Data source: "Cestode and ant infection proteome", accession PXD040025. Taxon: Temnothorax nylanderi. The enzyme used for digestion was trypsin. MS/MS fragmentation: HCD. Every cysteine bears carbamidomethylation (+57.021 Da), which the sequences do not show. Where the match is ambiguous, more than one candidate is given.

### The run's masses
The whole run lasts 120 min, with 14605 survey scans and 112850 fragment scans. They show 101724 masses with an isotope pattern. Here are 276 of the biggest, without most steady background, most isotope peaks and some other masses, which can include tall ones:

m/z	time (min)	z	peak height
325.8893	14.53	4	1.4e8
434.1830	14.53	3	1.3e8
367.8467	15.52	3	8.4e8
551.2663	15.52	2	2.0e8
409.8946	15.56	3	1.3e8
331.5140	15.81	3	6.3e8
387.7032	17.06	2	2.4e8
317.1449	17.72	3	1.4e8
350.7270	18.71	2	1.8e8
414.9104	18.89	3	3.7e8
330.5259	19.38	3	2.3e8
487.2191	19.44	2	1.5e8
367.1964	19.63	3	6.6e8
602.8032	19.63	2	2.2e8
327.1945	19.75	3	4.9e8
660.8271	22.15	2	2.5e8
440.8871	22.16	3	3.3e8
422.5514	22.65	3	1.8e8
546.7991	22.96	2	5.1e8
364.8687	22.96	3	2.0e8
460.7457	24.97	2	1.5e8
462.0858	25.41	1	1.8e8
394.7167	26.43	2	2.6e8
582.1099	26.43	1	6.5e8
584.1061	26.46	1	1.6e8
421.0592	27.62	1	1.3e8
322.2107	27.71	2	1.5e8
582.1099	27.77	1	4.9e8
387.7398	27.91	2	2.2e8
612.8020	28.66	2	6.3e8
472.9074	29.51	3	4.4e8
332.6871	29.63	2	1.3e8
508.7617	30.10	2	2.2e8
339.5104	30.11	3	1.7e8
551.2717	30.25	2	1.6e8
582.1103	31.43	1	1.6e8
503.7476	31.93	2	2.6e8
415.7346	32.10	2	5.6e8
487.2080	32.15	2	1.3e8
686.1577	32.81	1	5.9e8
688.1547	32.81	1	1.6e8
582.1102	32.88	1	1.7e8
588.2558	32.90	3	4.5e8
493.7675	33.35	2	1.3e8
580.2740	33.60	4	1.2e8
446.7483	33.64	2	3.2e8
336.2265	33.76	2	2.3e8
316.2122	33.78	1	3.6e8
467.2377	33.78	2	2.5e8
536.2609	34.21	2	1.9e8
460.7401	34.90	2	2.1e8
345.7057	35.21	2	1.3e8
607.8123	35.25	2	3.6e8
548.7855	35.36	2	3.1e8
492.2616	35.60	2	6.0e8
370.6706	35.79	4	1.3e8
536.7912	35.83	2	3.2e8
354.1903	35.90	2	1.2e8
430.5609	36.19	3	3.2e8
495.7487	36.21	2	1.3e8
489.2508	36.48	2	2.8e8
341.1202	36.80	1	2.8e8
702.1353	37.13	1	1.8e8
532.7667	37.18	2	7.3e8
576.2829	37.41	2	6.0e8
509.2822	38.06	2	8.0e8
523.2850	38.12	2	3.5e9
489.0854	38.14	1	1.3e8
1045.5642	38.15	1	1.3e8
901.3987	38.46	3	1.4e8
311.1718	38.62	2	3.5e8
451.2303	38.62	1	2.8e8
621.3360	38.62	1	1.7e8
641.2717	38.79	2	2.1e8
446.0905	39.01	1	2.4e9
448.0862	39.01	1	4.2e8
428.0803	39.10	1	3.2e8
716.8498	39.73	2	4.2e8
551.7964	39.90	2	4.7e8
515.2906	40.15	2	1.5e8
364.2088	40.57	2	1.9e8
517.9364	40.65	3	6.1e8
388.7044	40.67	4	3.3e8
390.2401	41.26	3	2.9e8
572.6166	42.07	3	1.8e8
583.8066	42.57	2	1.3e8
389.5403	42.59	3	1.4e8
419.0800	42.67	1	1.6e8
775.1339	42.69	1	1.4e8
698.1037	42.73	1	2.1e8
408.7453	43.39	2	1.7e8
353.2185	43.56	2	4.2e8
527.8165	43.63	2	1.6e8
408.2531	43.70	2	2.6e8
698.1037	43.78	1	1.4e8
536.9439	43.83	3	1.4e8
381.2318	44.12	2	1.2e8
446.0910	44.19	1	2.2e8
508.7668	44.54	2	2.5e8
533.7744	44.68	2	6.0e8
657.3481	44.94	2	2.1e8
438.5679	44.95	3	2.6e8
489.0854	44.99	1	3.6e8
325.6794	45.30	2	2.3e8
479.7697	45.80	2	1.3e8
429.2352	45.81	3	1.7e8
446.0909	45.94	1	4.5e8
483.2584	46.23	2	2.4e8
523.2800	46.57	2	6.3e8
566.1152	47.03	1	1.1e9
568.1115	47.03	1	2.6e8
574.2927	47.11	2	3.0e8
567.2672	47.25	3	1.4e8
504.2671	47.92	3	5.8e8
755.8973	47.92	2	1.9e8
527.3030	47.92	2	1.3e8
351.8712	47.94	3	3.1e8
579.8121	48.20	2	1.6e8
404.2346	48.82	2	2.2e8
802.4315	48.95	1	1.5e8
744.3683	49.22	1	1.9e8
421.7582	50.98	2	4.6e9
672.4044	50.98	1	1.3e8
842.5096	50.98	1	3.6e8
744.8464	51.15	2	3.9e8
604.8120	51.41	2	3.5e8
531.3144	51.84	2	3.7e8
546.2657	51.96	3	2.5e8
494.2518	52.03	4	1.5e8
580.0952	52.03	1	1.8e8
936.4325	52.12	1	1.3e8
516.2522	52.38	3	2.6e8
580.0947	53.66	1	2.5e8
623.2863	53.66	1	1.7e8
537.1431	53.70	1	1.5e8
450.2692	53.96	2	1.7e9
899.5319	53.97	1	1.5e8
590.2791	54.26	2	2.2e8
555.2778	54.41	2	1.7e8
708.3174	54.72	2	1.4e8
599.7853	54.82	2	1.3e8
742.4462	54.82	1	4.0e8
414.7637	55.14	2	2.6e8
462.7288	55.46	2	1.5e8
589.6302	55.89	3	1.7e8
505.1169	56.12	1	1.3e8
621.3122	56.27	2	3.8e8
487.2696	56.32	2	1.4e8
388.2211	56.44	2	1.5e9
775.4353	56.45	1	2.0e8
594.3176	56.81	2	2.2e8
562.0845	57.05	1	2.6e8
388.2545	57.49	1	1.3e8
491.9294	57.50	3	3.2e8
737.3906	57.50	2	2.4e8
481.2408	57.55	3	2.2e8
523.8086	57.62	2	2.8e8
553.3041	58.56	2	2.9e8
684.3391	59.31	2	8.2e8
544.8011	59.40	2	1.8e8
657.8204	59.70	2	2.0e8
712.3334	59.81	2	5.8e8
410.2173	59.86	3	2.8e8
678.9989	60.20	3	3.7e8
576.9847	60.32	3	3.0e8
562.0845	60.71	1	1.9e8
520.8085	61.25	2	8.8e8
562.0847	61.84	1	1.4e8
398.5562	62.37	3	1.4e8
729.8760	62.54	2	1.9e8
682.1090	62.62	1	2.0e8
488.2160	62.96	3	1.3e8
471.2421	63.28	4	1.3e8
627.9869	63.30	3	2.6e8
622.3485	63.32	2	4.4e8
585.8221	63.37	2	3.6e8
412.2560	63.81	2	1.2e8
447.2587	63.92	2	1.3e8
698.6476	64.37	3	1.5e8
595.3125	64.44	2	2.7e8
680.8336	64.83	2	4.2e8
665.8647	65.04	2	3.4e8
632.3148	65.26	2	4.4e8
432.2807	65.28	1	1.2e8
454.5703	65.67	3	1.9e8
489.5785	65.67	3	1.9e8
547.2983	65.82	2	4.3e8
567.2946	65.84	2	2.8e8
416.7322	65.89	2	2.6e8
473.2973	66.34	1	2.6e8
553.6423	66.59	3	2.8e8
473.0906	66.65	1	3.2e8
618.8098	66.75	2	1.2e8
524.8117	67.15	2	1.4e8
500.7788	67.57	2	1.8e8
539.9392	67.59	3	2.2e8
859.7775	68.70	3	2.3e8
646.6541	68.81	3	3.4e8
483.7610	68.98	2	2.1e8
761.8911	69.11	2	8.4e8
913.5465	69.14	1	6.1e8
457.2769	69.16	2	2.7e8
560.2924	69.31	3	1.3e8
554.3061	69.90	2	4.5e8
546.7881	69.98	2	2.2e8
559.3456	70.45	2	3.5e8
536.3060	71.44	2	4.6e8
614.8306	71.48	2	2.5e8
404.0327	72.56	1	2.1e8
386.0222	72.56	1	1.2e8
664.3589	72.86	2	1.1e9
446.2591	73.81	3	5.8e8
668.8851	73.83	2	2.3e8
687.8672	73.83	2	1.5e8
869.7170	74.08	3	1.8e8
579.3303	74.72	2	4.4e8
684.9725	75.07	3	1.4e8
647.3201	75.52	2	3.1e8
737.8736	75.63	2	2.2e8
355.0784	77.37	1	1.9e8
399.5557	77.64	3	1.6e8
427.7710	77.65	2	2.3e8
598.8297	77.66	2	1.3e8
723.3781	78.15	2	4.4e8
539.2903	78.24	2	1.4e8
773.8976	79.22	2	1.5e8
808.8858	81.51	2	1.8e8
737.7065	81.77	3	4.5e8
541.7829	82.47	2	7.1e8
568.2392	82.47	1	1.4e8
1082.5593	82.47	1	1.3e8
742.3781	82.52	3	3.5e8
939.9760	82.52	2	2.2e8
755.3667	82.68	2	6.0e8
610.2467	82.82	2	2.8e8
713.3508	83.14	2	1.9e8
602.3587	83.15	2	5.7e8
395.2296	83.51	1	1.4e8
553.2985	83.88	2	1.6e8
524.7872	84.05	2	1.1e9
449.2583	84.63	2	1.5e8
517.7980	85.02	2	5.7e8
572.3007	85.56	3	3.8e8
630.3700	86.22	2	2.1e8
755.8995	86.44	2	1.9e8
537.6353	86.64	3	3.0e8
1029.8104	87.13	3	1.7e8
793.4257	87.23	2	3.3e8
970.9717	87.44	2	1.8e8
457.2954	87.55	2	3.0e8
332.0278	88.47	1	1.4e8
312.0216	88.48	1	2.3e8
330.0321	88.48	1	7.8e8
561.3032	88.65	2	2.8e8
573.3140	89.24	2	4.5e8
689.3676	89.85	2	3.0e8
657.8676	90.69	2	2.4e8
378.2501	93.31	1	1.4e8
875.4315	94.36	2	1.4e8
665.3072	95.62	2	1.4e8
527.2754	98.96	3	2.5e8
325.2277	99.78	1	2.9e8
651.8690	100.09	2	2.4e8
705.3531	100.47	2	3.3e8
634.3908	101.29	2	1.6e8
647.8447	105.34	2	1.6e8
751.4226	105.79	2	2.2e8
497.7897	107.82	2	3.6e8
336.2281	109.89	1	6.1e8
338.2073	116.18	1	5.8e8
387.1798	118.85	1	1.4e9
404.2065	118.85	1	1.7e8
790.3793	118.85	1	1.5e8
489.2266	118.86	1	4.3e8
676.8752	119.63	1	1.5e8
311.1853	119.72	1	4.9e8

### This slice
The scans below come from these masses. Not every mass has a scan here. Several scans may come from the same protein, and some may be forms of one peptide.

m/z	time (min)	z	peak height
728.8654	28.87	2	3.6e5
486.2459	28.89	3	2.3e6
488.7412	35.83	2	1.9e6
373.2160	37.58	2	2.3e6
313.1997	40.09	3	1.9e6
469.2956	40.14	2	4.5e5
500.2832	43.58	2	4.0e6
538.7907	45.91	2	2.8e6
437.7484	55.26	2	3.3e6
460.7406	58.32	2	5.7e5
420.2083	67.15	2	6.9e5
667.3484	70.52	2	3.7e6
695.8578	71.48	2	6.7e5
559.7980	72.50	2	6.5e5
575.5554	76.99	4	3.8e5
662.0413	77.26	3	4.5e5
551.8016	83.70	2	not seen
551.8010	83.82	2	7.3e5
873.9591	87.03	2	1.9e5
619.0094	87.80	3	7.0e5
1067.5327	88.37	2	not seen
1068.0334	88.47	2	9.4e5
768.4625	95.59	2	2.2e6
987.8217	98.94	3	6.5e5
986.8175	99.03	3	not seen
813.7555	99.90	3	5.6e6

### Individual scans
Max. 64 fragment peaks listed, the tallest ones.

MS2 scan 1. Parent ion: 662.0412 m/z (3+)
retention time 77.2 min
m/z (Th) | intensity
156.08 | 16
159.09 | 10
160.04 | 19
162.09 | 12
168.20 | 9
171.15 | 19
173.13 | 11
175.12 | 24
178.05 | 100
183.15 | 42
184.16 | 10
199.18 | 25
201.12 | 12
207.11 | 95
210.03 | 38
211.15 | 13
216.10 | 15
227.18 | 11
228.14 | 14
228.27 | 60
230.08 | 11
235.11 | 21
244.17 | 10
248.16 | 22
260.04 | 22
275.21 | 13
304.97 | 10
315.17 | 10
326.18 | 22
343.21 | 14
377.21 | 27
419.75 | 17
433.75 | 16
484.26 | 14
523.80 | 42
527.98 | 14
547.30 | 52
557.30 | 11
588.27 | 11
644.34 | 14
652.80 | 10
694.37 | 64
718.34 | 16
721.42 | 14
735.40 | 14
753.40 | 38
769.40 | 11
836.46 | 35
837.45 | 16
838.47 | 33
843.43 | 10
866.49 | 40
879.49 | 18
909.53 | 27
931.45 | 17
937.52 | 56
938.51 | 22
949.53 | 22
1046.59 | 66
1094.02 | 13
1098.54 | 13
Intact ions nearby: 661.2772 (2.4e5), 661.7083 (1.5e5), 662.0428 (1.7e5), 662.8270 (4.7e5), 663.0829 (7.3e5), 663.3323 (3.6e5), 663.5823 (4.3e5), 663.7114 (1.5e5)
Candidate peptides:
- VQGRPGASLAPLDFDALKK isolated at M+1	0.90
What each peak is:
- y9, 1046.59
- b10, 937.52
- y9++, 523.80
- b9, 866.49
- b8, 753.40
- y7, 836.46
- a10, 909.53
- b8++, 377.21
- y8, 949.53
- b9++, 433.75
- GAS internal, 216.10
- b2, 228.14
- y6, 721.42
- b8-H2O, 735.40
- y2, 275.21

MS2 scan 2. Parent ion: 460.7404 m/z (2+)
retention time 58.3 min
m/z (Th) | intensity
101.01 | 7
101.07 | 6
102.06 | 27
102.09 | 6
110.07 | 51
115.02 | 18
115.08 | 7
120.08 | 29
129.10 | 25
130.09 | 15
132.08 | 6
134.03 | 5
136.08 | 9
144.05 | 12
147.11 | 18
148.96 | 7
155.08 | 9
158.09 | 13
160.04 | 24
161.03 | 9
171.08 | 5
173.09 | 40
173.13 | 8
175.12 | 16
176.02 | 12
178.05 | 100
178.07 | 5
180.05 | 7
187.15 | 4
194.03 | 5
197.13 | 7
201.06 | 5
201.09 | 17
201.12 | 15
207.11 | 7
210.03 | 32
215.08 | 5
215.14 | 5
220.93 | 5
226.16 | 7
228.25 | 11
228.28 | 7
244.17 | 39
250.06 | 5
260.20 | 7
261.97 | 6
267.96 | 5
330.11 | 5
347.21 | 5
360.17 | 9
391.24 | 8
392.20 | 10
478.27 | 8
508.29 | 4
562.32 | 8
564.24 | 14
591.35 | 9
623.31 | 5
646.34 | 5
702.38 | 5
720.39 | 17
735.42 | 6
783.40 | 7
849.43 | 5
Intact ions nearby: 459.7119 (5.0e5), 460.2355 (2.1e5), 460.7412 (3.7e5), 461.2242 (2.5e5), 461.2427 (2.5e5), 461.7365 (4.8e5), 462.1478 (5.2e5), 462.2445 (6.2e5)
Candidate peptides:
- AEELSFPK	0.99
What each peak is:
- a2, 173.09
- y2, 244.17
- imm(F), 120.08
- imm(E), 102.06
- y1-H2O, 129.10
- y1, 147.11
- y6, 720.39
- b2, 201.09
- y1-NH3, 130.09
- y5, 591.35
- y3, 391.24
- y4, 478.27
- y2-H2O, 226.16
- y7, 849.43
- y6-H2O, 702.38

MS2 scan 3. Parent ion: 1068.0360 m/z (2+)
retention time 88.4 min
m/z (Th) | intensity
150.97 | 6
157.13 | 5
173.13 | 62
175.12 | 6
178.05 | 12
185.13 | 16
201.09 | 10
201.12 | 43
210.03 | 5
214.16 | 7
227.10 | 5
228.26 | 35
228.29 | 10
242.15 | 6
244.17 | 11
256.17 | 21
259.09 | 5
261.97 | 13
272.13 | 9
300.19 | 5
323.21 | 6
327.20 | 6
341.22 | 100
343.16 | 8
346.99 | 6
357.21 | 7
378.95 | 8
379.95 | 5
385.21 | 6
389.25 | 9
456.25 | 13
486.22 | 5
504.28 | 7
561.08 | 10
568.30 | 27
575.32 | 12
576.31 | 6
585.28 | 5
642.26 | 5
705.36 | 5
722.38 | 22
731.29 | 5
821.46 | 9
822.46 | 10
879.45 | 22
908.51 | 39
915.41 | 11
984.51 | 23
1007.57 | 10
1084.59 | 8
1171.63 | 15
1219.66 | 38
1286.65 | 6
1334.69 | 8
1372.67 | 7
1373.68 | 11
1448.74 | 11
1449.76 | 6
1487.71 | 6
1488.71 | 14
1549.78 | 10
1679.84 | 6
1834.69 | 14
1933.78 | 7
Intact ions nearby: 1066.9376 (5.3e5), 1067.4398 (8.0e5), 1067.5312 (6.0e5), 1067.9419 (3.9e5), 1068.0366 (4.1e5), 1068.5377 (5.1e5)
Candidate peptides:
- LAAAEETNDPDVPELLDPPK isolated at M+1	0.99
What each peak is:
- y3, 341.22
- y8, 908.51
- y11, 1219.66
- PELLD internal, 568.30
- b3, 256.17
- b2, 185.13
- b5, 456.25
- y2, 244.17
- y13, 1448.74
- b9, 915.41
- y9, 1007.57
- y14, 1549.78
- AAE internal, 272.13
- y12, 1334.69
- AAAE internal, 343.16
- b4, 327.20
- y3-H2O, 323.21
- a2, 157.13
- b6, 585.28

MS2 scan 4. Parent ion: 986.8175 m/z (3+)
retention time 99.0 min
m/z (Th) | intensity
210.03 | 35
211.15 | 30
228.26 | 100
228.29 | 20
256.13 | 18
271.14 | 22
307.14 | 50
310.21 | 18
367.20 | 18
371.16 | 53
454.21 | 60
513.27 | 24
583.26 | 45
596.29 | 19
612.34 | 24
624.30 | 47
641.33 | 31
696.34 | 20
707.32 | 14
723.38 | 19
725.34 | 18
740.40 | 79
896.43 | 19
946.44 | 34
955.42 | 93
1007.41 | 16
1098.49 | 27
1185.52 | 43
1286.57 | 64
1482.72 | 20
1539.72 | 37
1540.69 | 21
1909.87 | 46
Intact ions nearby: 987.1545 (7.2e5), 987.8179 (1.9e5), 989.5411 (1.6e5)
Candidate peptides:
- QAAIEAGVPIVPGTDGPVTSSDEAIEFCK	0.99
What each peak is:
- y18++, 955.42
- b8, 740.40
- y11, 1286.57
- y3, 454.21
- PGTD internal, 371.16
- y2, 307.14
- b7-NH3, 624.30
- y18, 1909.87
- y4, 583.26
- y10, 1185.52
- y14, 1539.72
- y18-H2O++, 946.44
- b7, 641.33
- PI internal, 211.15
- y9, 1098.49
- b5, 513.27
- b3, 271.14
- y5, 696.34
- y7, 896.43
- PGT internal, 256.13
- b4-NH3, 367.20
- VPI internal, 310.21

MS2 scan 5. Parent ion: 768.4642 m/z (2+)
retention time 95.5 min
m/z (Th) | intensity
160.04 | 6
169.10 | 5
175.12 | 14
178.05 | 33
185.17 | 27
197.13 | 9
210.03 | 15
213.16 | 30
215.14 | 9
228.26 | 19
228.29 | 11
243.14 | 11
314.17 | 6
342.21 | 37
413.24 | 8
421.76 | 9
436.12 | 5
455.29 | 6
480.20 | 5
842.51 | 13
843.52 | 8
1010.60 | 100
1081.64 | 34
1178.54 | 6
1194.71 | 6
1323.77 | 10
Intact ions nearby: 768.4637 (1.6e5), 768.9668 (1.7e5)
Candidate peptides:
- VIEIAPAPVLSATVR	0.90
What each peak is:
- y10, 1010.60
- b3, 342.21
- y11, 1081.64
- b2, 213.16
- a2, 185.17
- y1, 175.12
- y8, 842.51
- IE internal, 243.14
- y13, 1323.77
- PV internal, 197.13
- y8++, 421.76
- IE-CO internal, 215.14
- y8-NH3++, 413.24
- y12, 1194.71
- b4, 455.29
- EIA internal, 314.17
- AP internal, 169.10

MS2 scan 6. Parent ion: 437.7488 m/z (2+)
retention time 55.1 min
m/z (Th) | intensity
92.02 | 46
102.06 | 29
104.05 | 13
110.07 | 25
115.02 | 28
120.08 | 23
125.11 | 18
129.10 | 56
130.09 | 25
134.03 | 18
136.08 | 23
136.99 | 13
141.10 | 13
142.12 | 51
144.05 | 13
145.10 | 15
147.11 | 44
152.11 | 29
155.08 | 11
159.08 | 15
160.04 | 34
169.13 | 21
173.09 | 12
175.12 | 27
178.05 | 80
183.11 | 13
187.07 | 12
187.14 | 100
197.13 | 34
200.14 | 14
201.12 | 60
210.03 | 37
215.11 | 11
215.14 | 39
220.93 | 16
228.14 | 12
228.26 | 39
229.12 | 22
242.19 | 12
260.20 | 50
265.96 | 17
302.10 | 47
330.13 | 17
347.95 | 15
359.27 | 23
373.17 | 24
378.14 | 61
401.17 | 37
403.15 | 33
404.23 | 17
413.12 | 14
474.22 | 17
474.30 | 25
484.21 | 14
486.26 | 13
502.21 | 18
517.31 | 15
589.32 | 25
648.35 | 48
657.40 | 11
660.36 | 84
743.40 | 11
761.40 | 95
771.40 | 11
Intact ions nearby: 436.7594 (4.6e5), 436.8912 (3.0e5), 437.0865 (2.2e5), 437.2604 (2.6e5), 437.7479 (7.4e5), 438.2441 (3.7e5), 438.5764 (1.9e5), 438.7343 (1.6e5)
Candidate peptides:
- LTADDVLK	0.99
What each peak is:
- a2, 187.14
- y7, 761.40
- y6, 660.36
- y1-H2O, 129.10
- y2, 260.20
- ADD internal, 302.10
- y1, 147.11
- b2, 215.14
- ADDV internal, 401.17
- b2-H2O, 197.13
- TADD internal, 403.15
- y1-NH3, 130.09
- y4, 474.30
- y5, 589.32
- y3, 359.27
- DDV internal, 330.13
- y2-H2O, 242.19
- y7-H2O, 743.40

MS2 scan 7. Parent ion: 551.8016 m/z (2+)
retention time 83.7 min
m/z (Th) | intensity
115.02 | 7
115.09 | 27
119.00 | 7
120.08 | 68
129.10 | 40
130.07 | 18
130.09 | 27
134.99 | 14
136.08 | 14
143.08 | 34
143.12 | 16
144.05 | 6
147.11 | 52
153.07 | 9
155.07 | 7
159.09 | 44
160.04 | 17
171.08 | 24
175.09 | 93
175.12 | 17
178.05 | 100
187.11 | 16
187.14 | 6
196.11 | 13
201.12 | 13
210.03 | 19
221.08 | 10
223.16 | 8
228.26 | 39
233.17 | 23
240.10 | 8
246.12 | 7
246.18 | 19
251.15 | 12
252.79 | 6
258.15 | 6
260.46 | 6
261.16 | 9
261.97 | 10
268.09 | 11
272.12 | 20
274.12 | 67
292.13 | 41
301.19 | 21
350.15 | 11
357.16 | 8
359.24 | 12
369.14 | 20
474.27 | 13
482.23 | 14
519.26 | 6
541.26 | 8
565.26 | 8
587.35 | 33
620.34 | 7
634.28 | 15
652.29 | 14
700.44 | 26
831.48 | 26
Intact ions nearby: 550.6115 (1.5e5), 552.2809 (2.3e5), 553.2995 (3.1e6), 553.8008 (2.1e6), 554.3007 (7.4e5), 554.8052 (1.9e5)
Candidate peptides:
- AAEMLIDAIR	0.99
What each peak is:
- b2, 143.08
- y5, 587.35
- a2, 115.09
- y7, 831.48
- y6, 700.44
- b3, 272.12
- y1, 175.12
- y4, 474.27
- y3, 359.24

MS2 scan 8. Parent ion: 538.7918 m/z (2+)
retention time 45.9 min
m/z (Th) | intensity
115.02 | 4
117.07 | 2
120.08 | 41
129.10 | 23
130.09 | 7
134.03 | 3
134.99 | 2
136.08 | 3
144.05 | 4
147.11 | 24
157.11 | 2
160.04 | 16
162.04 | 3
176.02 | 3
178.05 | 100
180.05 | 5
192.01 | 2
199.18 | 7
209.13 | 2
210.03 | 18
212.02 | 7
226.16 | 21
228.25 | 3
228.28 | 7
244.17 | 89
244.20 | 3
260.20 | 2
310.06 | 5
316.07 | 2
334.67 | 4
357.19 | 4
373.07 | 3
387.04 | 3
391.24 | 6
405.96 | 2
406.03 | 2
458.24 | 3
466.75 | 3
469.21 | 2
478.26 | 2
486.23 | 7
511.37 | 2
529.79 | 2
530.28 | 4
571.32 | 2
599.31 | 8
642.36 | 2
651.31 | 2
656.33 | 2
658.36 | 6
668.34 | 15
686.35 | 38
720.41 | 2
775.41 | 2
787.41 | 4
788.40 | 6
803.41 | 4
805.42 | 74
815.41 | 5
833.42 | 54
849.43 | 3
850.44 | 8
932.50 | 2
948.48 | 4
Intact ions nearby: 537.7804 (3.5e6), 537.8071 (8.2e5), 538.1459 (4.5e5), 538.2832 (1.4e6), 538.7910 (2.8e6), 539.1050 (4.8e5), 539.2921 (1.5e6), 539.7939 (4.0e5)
Relative to scan 2, this peptide measures about 156.10 Da heavier. Shared peaks include that scan's y1, y2, y3, y4 and y7. Moved by the same mass: that scan's b2 to 357.19 (b3 here).
Candidate peptides:
- RAEELSFPK	0.99
What each peak is:
- y2, 244.17
- a7, 805.42
- b7, 833.42
- imm(F), 120.08
- b6, 686.35
- y1, 147.11
- y1-H2O, 129.10
- y2-H2O, 226.16
- b6-H2O, 668.34
- b5, 599.31
- b4, 486.23
- y1-NH3, 130.09
- y3, 391.24
- b7-H2O, 815.41
- b6-H2O++, 334.67
- parent-NH3++, 530.28
- b3, 357.19
- y7, 849.43
- a4, 458.24
- parent-H2O++, 529.79
- a5, 571.32
- b4-NH3, 469.21
- y4, 478.26

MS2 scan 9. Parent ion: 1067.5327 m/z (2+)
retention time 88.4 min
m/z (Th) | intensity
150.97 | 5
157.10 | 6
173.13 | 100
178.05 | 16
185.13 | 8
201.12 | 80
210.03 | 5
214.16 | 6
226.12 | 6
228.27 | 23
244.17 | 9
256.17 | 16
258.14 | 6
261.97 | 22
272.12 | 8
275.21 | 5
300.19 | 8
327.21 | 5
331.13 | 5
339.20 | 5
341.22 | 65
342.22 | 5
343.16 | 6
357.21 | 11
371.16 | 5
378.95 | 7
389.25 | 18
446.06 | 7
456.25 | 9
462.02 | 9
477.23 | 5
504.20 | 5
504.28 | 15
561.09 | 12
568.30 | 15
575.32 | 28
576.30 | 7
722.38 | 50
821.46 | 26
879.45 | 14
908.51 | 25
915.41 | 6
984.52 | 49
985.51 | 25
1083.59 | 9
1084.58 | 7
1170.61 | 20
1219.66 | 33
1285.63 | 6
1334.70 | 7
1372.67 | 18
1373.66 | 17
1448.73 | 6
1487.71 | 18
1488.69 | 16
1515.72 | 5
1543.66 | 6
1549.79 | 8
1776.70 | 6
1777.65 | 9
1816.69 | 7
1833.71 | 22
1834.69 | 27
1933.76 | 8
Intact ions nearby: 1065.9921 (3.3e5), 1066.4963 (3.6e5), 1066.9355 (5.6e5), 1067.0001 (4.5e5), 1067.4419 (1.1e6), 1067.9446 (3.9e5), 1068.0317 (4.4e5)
Candidate peptides:
- LAAAEETNDPDVPELLDPPK	0.99
What each peak is:
- y3, 341.22
- y11, 1219.66
- y8, 908.51
- b3, 256.17
- b5, 456.25
- y2, 244.17
- b2, 185.13
- y14, 1549.79
- b9, 915.41
- y13, 1448.73
- b4, 327.21

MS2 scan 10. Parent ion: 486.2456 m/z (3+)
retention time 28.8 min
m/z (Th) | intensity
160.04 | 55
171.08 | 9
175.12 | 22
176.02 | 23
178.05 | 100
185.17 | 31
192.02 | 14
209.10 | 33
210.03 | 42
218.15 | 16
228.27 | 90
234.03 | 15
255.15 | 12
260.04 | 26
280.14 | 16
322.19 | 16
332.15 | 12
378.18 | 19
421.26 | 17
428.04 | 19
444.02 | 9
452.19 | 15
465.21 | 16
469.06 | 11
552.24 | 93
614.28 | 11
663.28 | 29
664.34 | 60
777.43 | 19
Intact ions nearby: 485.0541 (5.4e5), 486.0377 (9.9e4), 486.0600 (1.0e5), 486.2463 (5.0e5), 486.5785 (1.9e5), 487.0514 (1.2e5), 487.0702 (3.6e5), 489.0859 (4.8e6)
Candidate peptides:
- VIAHAGDLQSSCAK	0.98
What each peak is:
- y5, 552.24
- b7, 664.34
- a2, 185.17
- y6-NH3, 663.28
- b8, 777.43
- y3, 378.18
- b4, 421.26
- AHA internal, 280.14
- y2, 218.15
- IAH internal, 322.19
- y4, 465.21
- y6-NH3++, 332.15
- y12-NH3++, 614.28

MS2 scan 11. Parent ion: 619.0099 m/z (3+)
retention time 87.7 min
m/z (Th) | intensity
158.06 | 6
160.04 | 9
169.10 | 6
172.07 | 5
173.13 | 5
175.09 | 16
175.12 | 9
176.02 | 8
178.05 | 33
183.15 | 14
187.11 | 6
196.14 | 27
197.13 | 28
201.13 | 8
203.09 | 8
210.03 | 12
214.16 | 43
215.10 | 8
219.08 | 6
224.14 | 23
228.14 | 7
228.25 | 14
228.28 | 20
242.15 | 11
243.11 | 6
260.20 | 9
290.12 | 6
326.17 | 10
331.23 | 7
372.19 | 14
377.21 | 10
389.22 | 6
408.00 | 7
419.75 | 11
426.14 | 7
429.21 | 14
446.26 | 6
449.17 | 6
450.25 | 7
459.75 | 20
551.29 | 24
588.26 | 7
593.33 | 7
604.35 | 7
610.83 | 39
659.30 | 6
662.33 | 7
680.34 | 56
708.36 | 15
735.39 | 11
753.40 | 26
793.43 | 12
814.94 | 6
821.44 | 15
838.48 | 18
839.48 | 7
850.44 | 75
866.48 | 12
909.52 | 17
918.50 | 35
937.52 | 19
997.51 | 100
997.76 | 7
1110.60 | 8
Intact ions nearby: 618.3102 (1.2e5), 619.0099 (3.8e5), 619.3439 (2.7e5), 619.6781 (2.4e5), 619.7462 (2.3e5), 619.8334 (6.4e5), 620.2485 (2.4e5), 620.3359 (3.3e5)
Candidate peptides:
- VQGRPGASLAPLDFDALK	0.99
What each peak is:
- y8, 918.50
- b8, 753.40
- y8++, 459.75
- b10, 937.52
- a10, 909.52
- y6, 708.36
- y7, 821.44
- b9, 866.48
- b8-H2O, 735.39
- b8++, 377.21
- y2, 260.20
- b2, 228.14
- y5, 593.33
- y3, 331.23
- y4, 446.26

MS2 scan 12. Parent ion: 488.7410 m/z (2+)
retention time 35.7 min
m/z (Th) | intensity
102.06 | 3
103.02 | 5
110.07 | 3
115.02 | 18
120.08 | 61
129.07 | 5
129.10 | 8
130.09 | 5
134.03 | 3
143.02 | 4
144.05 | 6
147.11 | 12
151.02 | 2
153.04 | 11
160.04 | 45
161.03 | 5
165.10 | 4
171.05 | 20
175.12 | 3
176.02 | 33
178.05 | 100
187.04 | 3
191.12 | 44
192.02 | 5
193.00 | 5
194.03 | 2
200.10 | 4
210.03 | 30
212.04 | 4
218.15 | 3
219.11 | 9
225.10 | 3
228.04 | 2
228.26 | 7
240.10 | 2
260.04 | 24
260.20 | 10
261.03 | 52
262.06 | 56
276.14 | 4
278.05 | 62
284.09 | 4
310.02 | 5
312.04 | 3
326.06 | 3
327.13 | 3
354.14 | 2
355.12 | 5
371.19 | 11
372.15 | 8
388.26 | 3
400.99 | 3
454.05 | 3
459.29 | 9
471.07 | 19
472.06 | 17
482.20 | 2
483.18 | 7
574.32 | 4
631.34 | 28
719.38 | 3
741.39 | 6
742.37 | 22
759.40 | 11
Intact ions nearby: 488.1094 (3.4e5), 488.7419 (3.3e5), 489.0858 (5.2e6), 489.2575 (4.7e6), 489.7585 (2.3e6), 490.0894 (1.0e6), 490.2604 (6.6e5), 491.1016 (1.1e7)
Candidate peptides:
- EQGPEAFAK	0.90
What each peak is:
- imm(F), 120.08
- y1, 147.11
- y1-H2O, 129.10
- y1-NH3, 130.09
- y7, 719.38
- a1, 102.06
- y2, 218.15
- b2-H2O, 240.10

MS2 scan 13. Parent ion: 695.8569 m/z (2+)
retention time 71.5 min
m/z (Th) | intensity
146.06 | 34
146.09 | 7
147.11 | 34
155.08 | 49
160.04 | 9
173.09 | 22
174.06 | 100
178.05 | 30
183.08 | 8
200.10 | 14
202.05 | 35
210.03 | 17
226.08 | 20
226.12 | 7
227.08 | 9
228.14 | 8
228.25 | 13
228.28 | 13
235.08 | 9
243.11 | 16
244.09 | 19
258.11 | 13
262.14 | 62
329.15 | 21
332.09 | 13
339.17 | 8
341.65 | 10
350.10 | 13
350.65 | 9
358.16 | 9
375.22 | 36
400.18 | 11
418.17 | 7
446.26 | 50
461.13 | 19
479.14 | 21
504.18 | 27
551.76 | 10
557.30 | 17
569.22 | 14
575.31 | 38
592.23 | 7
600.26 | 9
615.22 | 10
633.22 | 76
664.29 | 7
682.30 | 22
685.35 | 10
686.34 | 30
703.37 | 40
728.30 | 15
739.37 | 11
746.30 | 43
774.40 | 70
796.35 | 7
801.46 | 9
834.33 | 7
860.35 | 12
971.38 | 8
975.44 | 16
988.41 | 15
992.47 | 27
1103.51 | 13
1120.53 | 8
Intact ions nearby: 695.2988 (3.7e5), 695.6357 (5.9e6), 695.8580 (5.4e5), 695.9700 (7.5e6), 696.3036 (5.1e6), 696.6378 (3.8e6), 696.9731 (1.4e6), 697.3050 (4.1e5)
Candidate peptides: unidentified

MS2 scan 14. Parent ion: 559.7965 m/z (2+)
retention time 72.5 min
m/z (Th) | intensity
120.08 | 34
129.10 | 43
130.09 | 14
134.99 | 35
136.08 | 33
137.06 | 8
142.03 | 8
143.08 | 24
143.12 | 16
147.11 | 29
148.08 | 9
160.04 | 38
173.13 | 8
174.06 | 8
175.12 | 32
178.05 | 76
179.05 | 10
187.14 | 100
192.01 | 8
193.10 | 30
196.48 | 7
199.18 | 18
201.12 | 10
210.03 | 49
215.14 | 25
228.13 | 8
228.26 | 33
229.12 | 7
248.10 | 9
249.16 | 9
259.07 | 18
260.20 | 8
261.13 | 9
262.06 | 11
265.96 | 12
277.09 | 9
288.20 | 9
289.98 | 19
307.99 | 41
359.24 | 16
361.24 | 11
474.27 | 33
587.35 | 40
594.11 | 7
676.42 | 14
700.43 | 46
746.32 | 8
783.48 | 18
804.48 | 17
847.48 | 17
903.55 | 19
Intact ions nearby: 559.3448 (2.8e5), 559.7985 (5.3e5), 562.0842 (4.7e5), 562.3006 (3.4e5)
Against scan 7, the neutral mass is about 15.99 Da heavier. The peaks in common include that scan's b2, y1, y3, y4, y5 and y6. Moved by the same mass: scan 7's y7 to 847.48.
Candidate peptides:
- AAEM[Oxidation]LIDAIR	0.99
What each peak is:
- y6, 700.43
- y5, 587.35
- y4, 474.27
- y1, 175.12
- b2, 143.08
- y7, 847.48
- y3, 359.24
- y2, 288.20

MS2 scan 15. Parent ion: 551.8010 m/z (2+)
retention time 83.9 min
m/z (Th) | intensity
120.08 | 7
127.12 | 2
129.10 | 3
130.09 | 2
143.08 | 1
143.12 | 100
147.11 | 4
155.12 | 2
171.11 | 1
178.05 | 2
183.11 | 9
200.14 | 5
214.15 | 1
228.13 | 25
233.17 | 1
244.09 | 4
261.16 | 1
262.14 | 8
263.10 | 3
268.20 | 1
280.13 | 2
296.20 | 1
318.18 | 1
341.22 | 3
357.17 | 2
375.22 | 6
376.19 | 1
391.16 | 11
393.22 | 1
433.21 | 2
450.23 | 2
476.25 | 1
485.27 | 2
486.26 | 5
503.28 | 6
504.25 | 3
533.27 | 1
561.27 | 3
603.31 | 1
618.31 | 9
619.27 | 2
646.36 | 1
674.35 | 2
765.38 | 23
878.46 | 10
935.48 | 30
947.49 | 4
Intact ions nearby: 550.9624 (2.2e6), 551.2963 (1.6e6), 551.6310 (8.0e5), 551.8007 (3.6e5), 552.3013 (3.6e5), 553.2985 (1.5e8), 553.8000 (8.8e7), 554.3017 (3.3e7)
Candidate peptides:
- AAEMLIDAIR	0.45
- KAGELNNIDK isolated at M+1	0.10
- NEIKREADK	0.05
The fragments do not clearly separate these candidates.
What each peak is (best match):
- b2, 143.08

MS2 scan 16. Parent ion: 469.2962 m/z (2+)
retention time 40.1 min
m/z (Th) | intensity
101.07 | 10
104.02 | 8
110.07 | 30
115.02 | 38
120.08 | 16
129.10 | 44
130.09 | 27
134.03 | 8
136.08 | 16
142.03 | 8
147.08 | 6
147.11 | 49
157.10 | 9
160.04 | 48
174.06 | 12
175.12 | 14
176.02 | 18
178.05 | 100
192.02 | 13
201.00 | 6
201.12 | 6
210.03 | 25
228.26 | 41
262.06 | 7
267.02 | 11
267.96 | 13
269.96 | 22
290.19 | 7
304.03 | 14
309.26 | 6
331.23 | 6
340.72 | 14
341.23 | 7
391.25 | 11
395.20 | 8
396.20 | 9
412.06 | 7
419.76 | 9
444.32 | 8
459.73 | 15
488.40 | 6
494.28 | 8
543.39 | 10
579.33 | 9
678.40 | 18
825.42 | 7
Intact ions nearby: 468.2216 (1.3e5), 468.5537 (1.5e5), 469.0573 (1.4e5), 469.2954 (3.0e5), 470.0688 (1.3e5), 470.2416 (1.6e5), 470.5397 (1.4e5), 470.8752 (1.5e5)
Candidate peptides:
- VGTHVLAIK	0.99
What each peak is:
- y1, 147.11
- a2, 129.10
- imm(H), 110.07
- y1-NH3, 130.09
- b7, 678.40
- y6++, 340.72
- y7++, 391.25
- y5, 543.39
- y8++, 419.76
- b2, 157.10
- y4, 444.32
- b5, 494.28
- b4, 395.20
- y3, 331.23

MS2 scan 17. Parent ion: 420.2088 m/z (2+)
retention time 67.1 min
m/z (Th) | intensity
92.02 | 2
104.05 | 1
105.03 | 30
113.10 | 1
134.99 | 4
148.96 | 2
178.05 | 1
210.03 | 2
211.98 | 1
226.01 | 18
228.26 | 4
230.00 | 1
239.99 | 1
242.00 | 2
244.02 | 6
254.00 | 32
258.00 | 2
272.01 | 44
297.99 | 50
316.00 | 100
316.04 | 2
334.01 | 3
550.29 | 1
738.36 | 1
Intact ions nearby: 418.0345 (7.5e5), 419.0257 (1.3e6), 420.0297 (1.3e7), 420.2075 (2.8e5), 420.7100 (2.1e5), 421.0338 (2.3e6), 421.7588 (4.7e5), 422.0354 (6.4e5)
Candidate peptides:
- TGMDIFR	0.90
What each peak is:
- y6, 738.36
- y4, 550.29
- imm(M), 104.05

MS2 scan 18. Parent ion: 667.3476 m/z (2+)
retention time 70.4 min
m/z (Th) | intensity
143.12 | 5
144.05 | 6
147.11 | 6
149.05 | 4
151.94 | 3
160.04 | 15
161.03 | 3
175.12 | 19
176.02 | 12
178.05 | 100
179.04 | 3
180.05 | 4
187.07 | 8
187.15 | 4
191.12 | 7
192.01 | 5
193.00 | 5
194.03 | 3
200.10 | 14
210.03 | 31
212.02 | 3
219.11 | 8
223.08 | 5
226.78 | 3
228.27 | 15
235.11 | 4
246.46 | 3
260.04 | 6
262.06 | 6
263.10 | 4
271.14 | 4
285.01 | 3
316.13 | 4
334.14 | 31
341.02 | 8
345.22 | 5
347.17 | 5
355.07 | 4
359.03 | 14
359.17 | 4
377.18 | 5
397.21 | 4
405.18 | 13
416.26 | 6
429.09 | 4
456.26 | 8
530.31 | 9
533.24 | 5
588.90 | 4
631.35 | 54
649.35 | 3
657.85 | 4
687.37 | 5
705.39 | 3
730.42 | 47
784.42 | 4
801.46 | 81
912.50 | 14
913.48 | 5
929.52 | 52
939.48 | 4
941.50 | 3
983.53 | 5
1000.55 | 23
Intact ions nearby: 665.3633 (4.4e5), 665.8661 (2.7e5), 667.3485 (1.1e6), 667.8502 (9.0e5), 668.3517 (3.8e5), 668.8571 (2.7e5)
Candidate peptides:
- ADFAQAVTNAGIR	0.99
What each peak is:
- y8, 801.46
- y6, 631.35
- y9, 929.52
- y7, 730.42
- b3, 334.14
- y10, 1000.55
- y1, 175.12
- y9-NH3, 912.50
- AQ internal, 200.10
- b4, 405.18
- y5, 530.31
- y9-H2O++, 456.26
- FA internal, 219.11
- b2, 187.07
- FA-CO internal, 191.12
- y4, 416.26
- FAQ internal, 347.17
- y10-NH3, 983.53
- y3, 345.22
- a4, 377.18
- b5, 533.24
- DF-CO internal, 235.11
- b3-H2O, 316.13
- DF internal, 263.10
- AQA internal, 271.14

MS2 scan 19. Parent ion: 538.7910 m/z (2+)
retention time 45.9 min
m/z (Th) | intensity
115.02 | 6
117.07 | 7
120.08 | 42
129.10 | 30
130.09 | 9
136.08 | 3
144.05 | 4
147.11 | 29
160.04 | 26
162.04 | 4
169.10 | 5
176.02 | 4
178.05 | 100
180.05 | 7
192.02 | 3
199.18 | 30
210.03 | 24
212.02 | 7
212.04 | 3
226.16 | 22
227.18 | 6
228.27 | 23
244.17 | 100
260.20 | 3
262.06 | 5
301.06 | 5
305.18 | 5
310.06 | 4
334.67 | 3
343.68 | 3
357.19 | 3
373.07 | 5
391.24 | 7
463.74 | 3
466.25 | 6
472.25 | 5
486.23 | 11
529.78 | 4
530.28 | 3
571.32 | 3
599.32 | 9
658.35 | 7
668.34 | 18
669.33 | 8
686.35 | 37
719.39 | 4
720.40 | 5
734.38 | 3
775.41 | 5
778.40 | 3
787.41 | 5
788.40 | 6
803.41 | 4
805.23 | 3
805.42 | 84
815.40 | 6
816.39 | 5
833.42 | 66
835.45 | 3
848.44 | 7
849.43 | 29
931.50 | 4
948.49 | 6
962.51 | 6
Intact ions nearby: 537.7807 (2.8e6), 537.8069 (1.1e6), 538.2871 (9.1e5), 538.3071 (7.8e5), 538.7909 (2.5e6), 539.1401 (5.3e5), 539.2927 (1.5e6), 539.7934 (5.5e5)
The same precursor as scan 8 and at about the same time. The peaks in common include that scan's b4, b5, b6, b7, y1, y2, y3 and y7.
Candidate peptides:
- RAEELSFPK	0.99
What each peak is:
- y2, 244.17
- a7, 805.42
- b7, 833.42
- imm(F), 120.08
- b6, 686.35
- y1-H2O, 129.10
- y1, 147.11
- y7, 849.43
- y2-H2O, 226.16
- b6-H2O, 668.34
- b4, 486.23
- b5, 599.32
- y1-NH3, 130.09
- a6, 658.35
- y3, 391.24
- b7-H2O, 815.40
- b7-NH3, 816.39
- y6, 720.40
- parent-H2O++, 529.78
- parent-NH3++, 530.28
- b6-H2O++, 334.67
- b3, 357.19
- b6++, 343.68
- a5, 571.32

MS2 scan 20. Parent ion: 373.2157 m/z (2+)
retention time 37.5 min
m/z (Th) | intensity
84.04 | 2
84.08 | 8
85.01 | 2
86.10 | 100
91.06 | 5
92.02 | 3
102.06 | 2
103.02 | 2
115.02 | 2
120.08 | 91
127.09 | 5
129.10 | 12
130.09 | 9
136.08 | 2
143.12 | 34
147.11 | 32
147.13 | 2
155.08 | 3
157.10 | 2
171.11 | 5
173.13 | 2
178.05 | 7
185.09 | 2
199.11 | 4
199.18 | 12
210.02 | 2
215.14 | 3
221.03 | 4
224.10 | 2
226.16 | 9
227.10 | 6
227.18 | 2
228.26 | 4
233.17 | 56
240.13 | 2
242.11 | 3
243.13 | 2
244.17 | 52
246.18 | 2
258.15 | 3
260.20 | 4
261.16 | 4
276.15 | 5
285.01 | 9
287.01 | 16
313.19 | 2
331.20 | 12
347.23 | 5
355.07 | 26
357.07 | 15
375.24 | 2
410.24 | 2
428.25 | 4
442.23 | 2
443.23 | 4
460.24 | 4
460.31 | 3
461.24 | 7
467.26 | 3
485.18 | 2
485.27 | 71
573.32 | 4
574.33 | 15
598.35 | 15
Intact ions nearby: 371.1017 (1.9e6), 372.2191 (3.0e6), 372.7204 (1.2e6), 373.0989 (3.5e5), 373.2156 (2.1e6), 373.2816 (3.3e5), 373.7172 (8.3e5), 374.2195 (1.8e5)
Candidate peptides:
- FIGPSPK	0.99
What each peak is:
- imm(L/I), 86.10
- imm(F), 120.08
- y5, 485.27
- a2, 233.17
- y2, 244.17
- IG-CO internal, 143.12
- y1, 147.11
- y6, 598.35
- y1-H2O, 129.10
- y3, 331.20
- y2-H2O, 226.16
- y1-NH3, 130.09
- imm(K-NH3), 84.08
- IG internal, 171.11
- GP-CO internal, 127.09
- b2, 261.16
- y4, 428.25
- GP internal, 155.08
- y5-H2O, 467.26
- GPS internal, 242.11
- PS-CO internal, 157.10
- PS internal, 185.09
- y3-H2O, 313.19
- y4-H2O, 410.24
- GPS-H2O internal, 224.10

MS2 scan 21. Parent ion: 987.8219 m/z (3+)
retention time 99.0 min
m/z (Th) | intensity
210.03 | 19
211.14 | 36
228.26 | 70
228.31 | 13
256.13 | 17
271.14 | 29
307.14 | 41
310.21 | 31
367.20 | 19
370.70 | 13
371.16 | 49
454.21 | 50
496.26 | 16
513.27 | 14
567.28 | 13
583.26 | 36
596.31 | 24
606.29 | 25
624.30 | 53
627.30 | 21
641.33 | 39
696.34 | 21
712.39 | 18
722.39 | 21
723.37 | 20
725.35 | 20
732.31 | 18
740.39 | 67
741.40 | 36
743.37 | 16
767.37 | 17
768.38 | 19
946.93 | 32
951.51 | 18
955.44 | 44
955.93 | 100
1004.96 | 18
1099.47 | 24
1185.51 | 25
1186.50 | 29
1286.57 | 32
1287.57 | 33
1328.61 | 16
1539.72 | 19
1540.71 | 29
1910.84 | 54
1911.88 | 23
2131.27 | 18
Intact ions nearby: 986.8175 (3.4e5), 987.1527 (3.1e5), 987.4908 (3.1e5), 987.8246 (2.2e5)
Candidate peptides:
- QAAIEAGVPIVPGTDGPVTSSDEAIEFCK isolated at M+3	0.99
What each peak is:
- y18++ isotope, 955.93
- b8, 740.39
- b7-NH3, 624.30
- y3, 454.21
- PGTD internal, 371.16
- y18++, 955.44
- y2, 307.14
- b7, 641.33
- PI internal, 211.14
- y4, 583.26
- y11 isotope, 1287.57
- y11, 1286.57
- y18-NH3++, 946.93
- VPI internal, 310.21
- b3, 271.14
- y10 isotope, 1186.50
- y14 isotope, 1540.71
- y10, 1185.51
- y5, 696.34
- b8-H2O, 722.39
- b8-NH3, 723.37
- y14, 1539.72
- b4-NH3, 367.20
- y6 isotope, 768.38
- y19++, 1004.96
- PGT internal, 256.13
- y6, 767.37
- b5, 513.27
- b6-NH3, 567.28

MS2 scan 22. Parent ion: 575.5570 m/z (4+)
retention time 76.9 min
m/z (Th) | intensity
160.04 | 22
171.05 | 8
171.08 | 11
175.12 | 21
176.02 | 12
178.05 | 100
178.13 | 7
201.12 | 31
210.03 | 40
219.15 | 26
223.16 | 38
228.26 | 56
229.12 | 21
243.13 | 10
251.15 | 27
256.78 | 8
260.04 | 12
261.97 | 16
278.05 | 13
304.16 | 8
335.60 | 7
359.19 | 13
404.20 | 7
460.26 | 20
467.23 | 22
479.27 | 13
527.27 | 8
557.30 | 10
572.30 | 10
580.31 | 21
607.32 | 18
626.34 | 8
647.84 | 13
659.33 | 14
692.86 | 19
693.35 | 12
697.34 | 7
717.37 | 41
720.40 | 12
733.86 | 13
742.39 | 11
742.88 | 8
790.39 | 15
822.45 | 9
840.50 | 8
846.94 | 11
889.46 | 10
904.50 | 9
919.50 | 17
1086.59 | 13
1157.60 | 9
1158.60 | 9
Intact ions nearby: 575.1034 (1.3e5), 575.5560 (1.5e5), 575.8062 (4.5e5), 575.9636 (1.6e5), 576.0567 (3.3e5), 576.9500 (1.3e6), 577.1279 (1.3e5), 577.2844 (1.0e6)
Candidate peptides:
- HIEVQLLGDHAGNVVHLYER	0.99
What each peak is:
- y5, 717.37
- a2, 223.16
- b2, 251.15
- y3, 467.23
- y4, 580.31
- y1, 175.12
- b13++, 692.86
- b5, 607.32
- y14++, 790.39
- y13++, 733.86
- y5++, 359.19
- y11++, 647.84
- y9, 1086.59
- b4, 479.27
- b6, 720.40
- b14++, 742.39
- y15++, 846.94
- y10 isotope, 1158.60
- y10, 1157.60
- y14+++, 527.27
- y2, 304.16

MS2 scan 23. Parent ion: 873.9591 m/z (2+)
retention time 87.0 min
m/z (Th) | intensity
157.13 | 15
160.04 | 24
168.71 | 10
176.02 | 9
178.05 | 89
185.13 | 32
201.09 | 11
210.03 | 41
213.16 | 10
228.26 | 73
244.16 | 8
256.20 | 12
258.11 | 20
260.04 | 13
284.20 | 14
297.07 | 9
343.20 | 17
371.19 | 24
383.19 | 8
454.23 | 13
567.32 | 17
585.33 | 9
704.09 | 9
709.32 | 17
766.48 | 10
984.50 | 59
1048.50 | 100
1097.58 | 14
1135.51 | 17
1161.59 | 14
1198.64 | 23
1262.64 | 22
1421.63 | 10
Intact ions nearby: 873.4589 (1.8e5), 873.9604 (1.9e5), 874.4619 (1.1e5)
Candidate peptides:
- IAEGITLPELGM[Oxidation]TQEK isolated at M+1	0.90
What each peak is:
- y9, 1048.50
- y9-CH4SO, 984.50
- b2, 185.13
- b4, 371.19
- y11-CH4SO, 1198.64
- y11, 1262.64
- AEG internal, 258.11
- y6, 709.32
- a4, 343.20
- b6-H2O, 567.32
- a2, 157.13
- y10-CH4SO, 1097.58
- y10, 1161.59
- b6, 585.33

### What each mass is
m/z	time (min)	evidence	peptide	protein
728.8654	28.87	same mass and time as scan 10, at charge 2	VIAHAGDLQSSCAK	Pyruvate carboxylase (A0A6J1QJE7)
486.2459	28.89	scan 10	VIAHAGDLQSSCAK	Pyruvate carboxylase (A0A6J1QJE7)
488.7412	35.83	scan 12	EQGPEAFAK	Pyruvate carboxylase (A0A6J1QJE7)
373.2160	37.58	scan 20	FIGPSPK	Pyruvate carboxylase (A0A6J1QJE7)
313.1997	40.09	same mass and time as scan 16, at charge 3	VGTHVLAIK	Pyruvate carboxylase (A0A6J1QJE7)
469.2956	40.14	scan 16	VGTHVLAIK	Pyruvate carboxylase (A0A6J1QJE7)
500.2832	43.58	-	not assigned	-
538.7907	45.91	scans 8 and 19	RAEELSFPK	Pyruvate carboxylase (A0A6J1QJE7)
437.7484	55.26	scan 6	LTADDVLK	Pyruvate carboxylase (A0A6J1QJE7)
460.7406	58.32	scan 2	AEELSFPK	Pyruvate carboxylase (A0A6J1QJE7)
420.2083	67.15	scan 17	TGMDIFR	Pyruvate carboxylase (A0A6J1QJE7)
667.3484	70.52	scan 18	ADFAQAVTNAGIR	Pyruvate carboxylase (A0A6J1QJE7)
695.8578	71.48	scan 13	not assigned	-
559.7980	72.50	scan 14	AAEM[Oxidation]LIDAIR	Pyruvate carboxylase (A0A6J1QJE7)
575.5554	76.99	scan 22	HIEVQLLGDHAGNVVHLYER	Pyruvate carboxylase (A0A6J1QJE7)
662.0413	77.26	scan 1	VQGRPGASLAPLDFDALKK isolated at M+1	Pyruvate carboxylase (A0A6J1QJE7)
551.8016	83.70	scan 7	AAEMLIDAIR	Pyruvate carboxylase (A0A6J1QJE7)
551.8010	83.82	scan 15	AAEMLIDAIR (only a guess)	Pyruvate carboxylase (A0A6J1QJE7), if the peptide is right
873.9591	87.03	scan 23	IAEGITLPELGM[Oxidation]TQEK isolated at M+1	Pyruvate carboxylase (A0A6J1QJE7)
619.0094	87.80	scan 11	VQGRPGASLAPLDFDALK	Pyruvate carboxylase (A0A6J1QJE7)
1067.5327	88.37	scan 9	LAAAEETNDPDVPELLDPPK	Pyruvate carboxylase (A0A6J1QJE7)
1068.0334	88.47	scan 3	LAAAEETNDPDVPELLDPPK isolated at M+1	Pyruvate carboxylase (A0A6J1QJE7)
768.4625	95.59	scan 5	VIEIAPAPVLSATVR	Pyruvate carboxylase (A0A6J1QJE7)
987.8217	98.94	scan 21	QAAIEAGVPIVPGTDGPVTSSDEAIEFCK isolated at M+3	Pyruvate carboxylase (A0A6J1QJE7)
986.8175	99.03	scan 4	QAAIEAGVPIVPGTDGPVTSSDEAIEFCK	Pyruvate carboxylase (A0A6J1QJE7)
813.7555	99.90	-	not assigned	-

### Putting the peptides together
- Scans 1, 2, 3, 4, 5, 6, 7, 8, 9, 10, 11, 12, 14, 16, 17, 18, 19, 20, 21, 22 and 23: 17 peptides of Pyruvate carboxylase (LOC112460703, A0A6J1QJE7, Temnothorax curvispinosus). These scans cover residues 124-143, 156-184, 243-262, 273-287, 350-365, 428-441, 538-557, 565-573, 687-693, 751-759, 769-778, 944-960 and 992-1010 of its 1196 residues. Scan 15 may belong here too.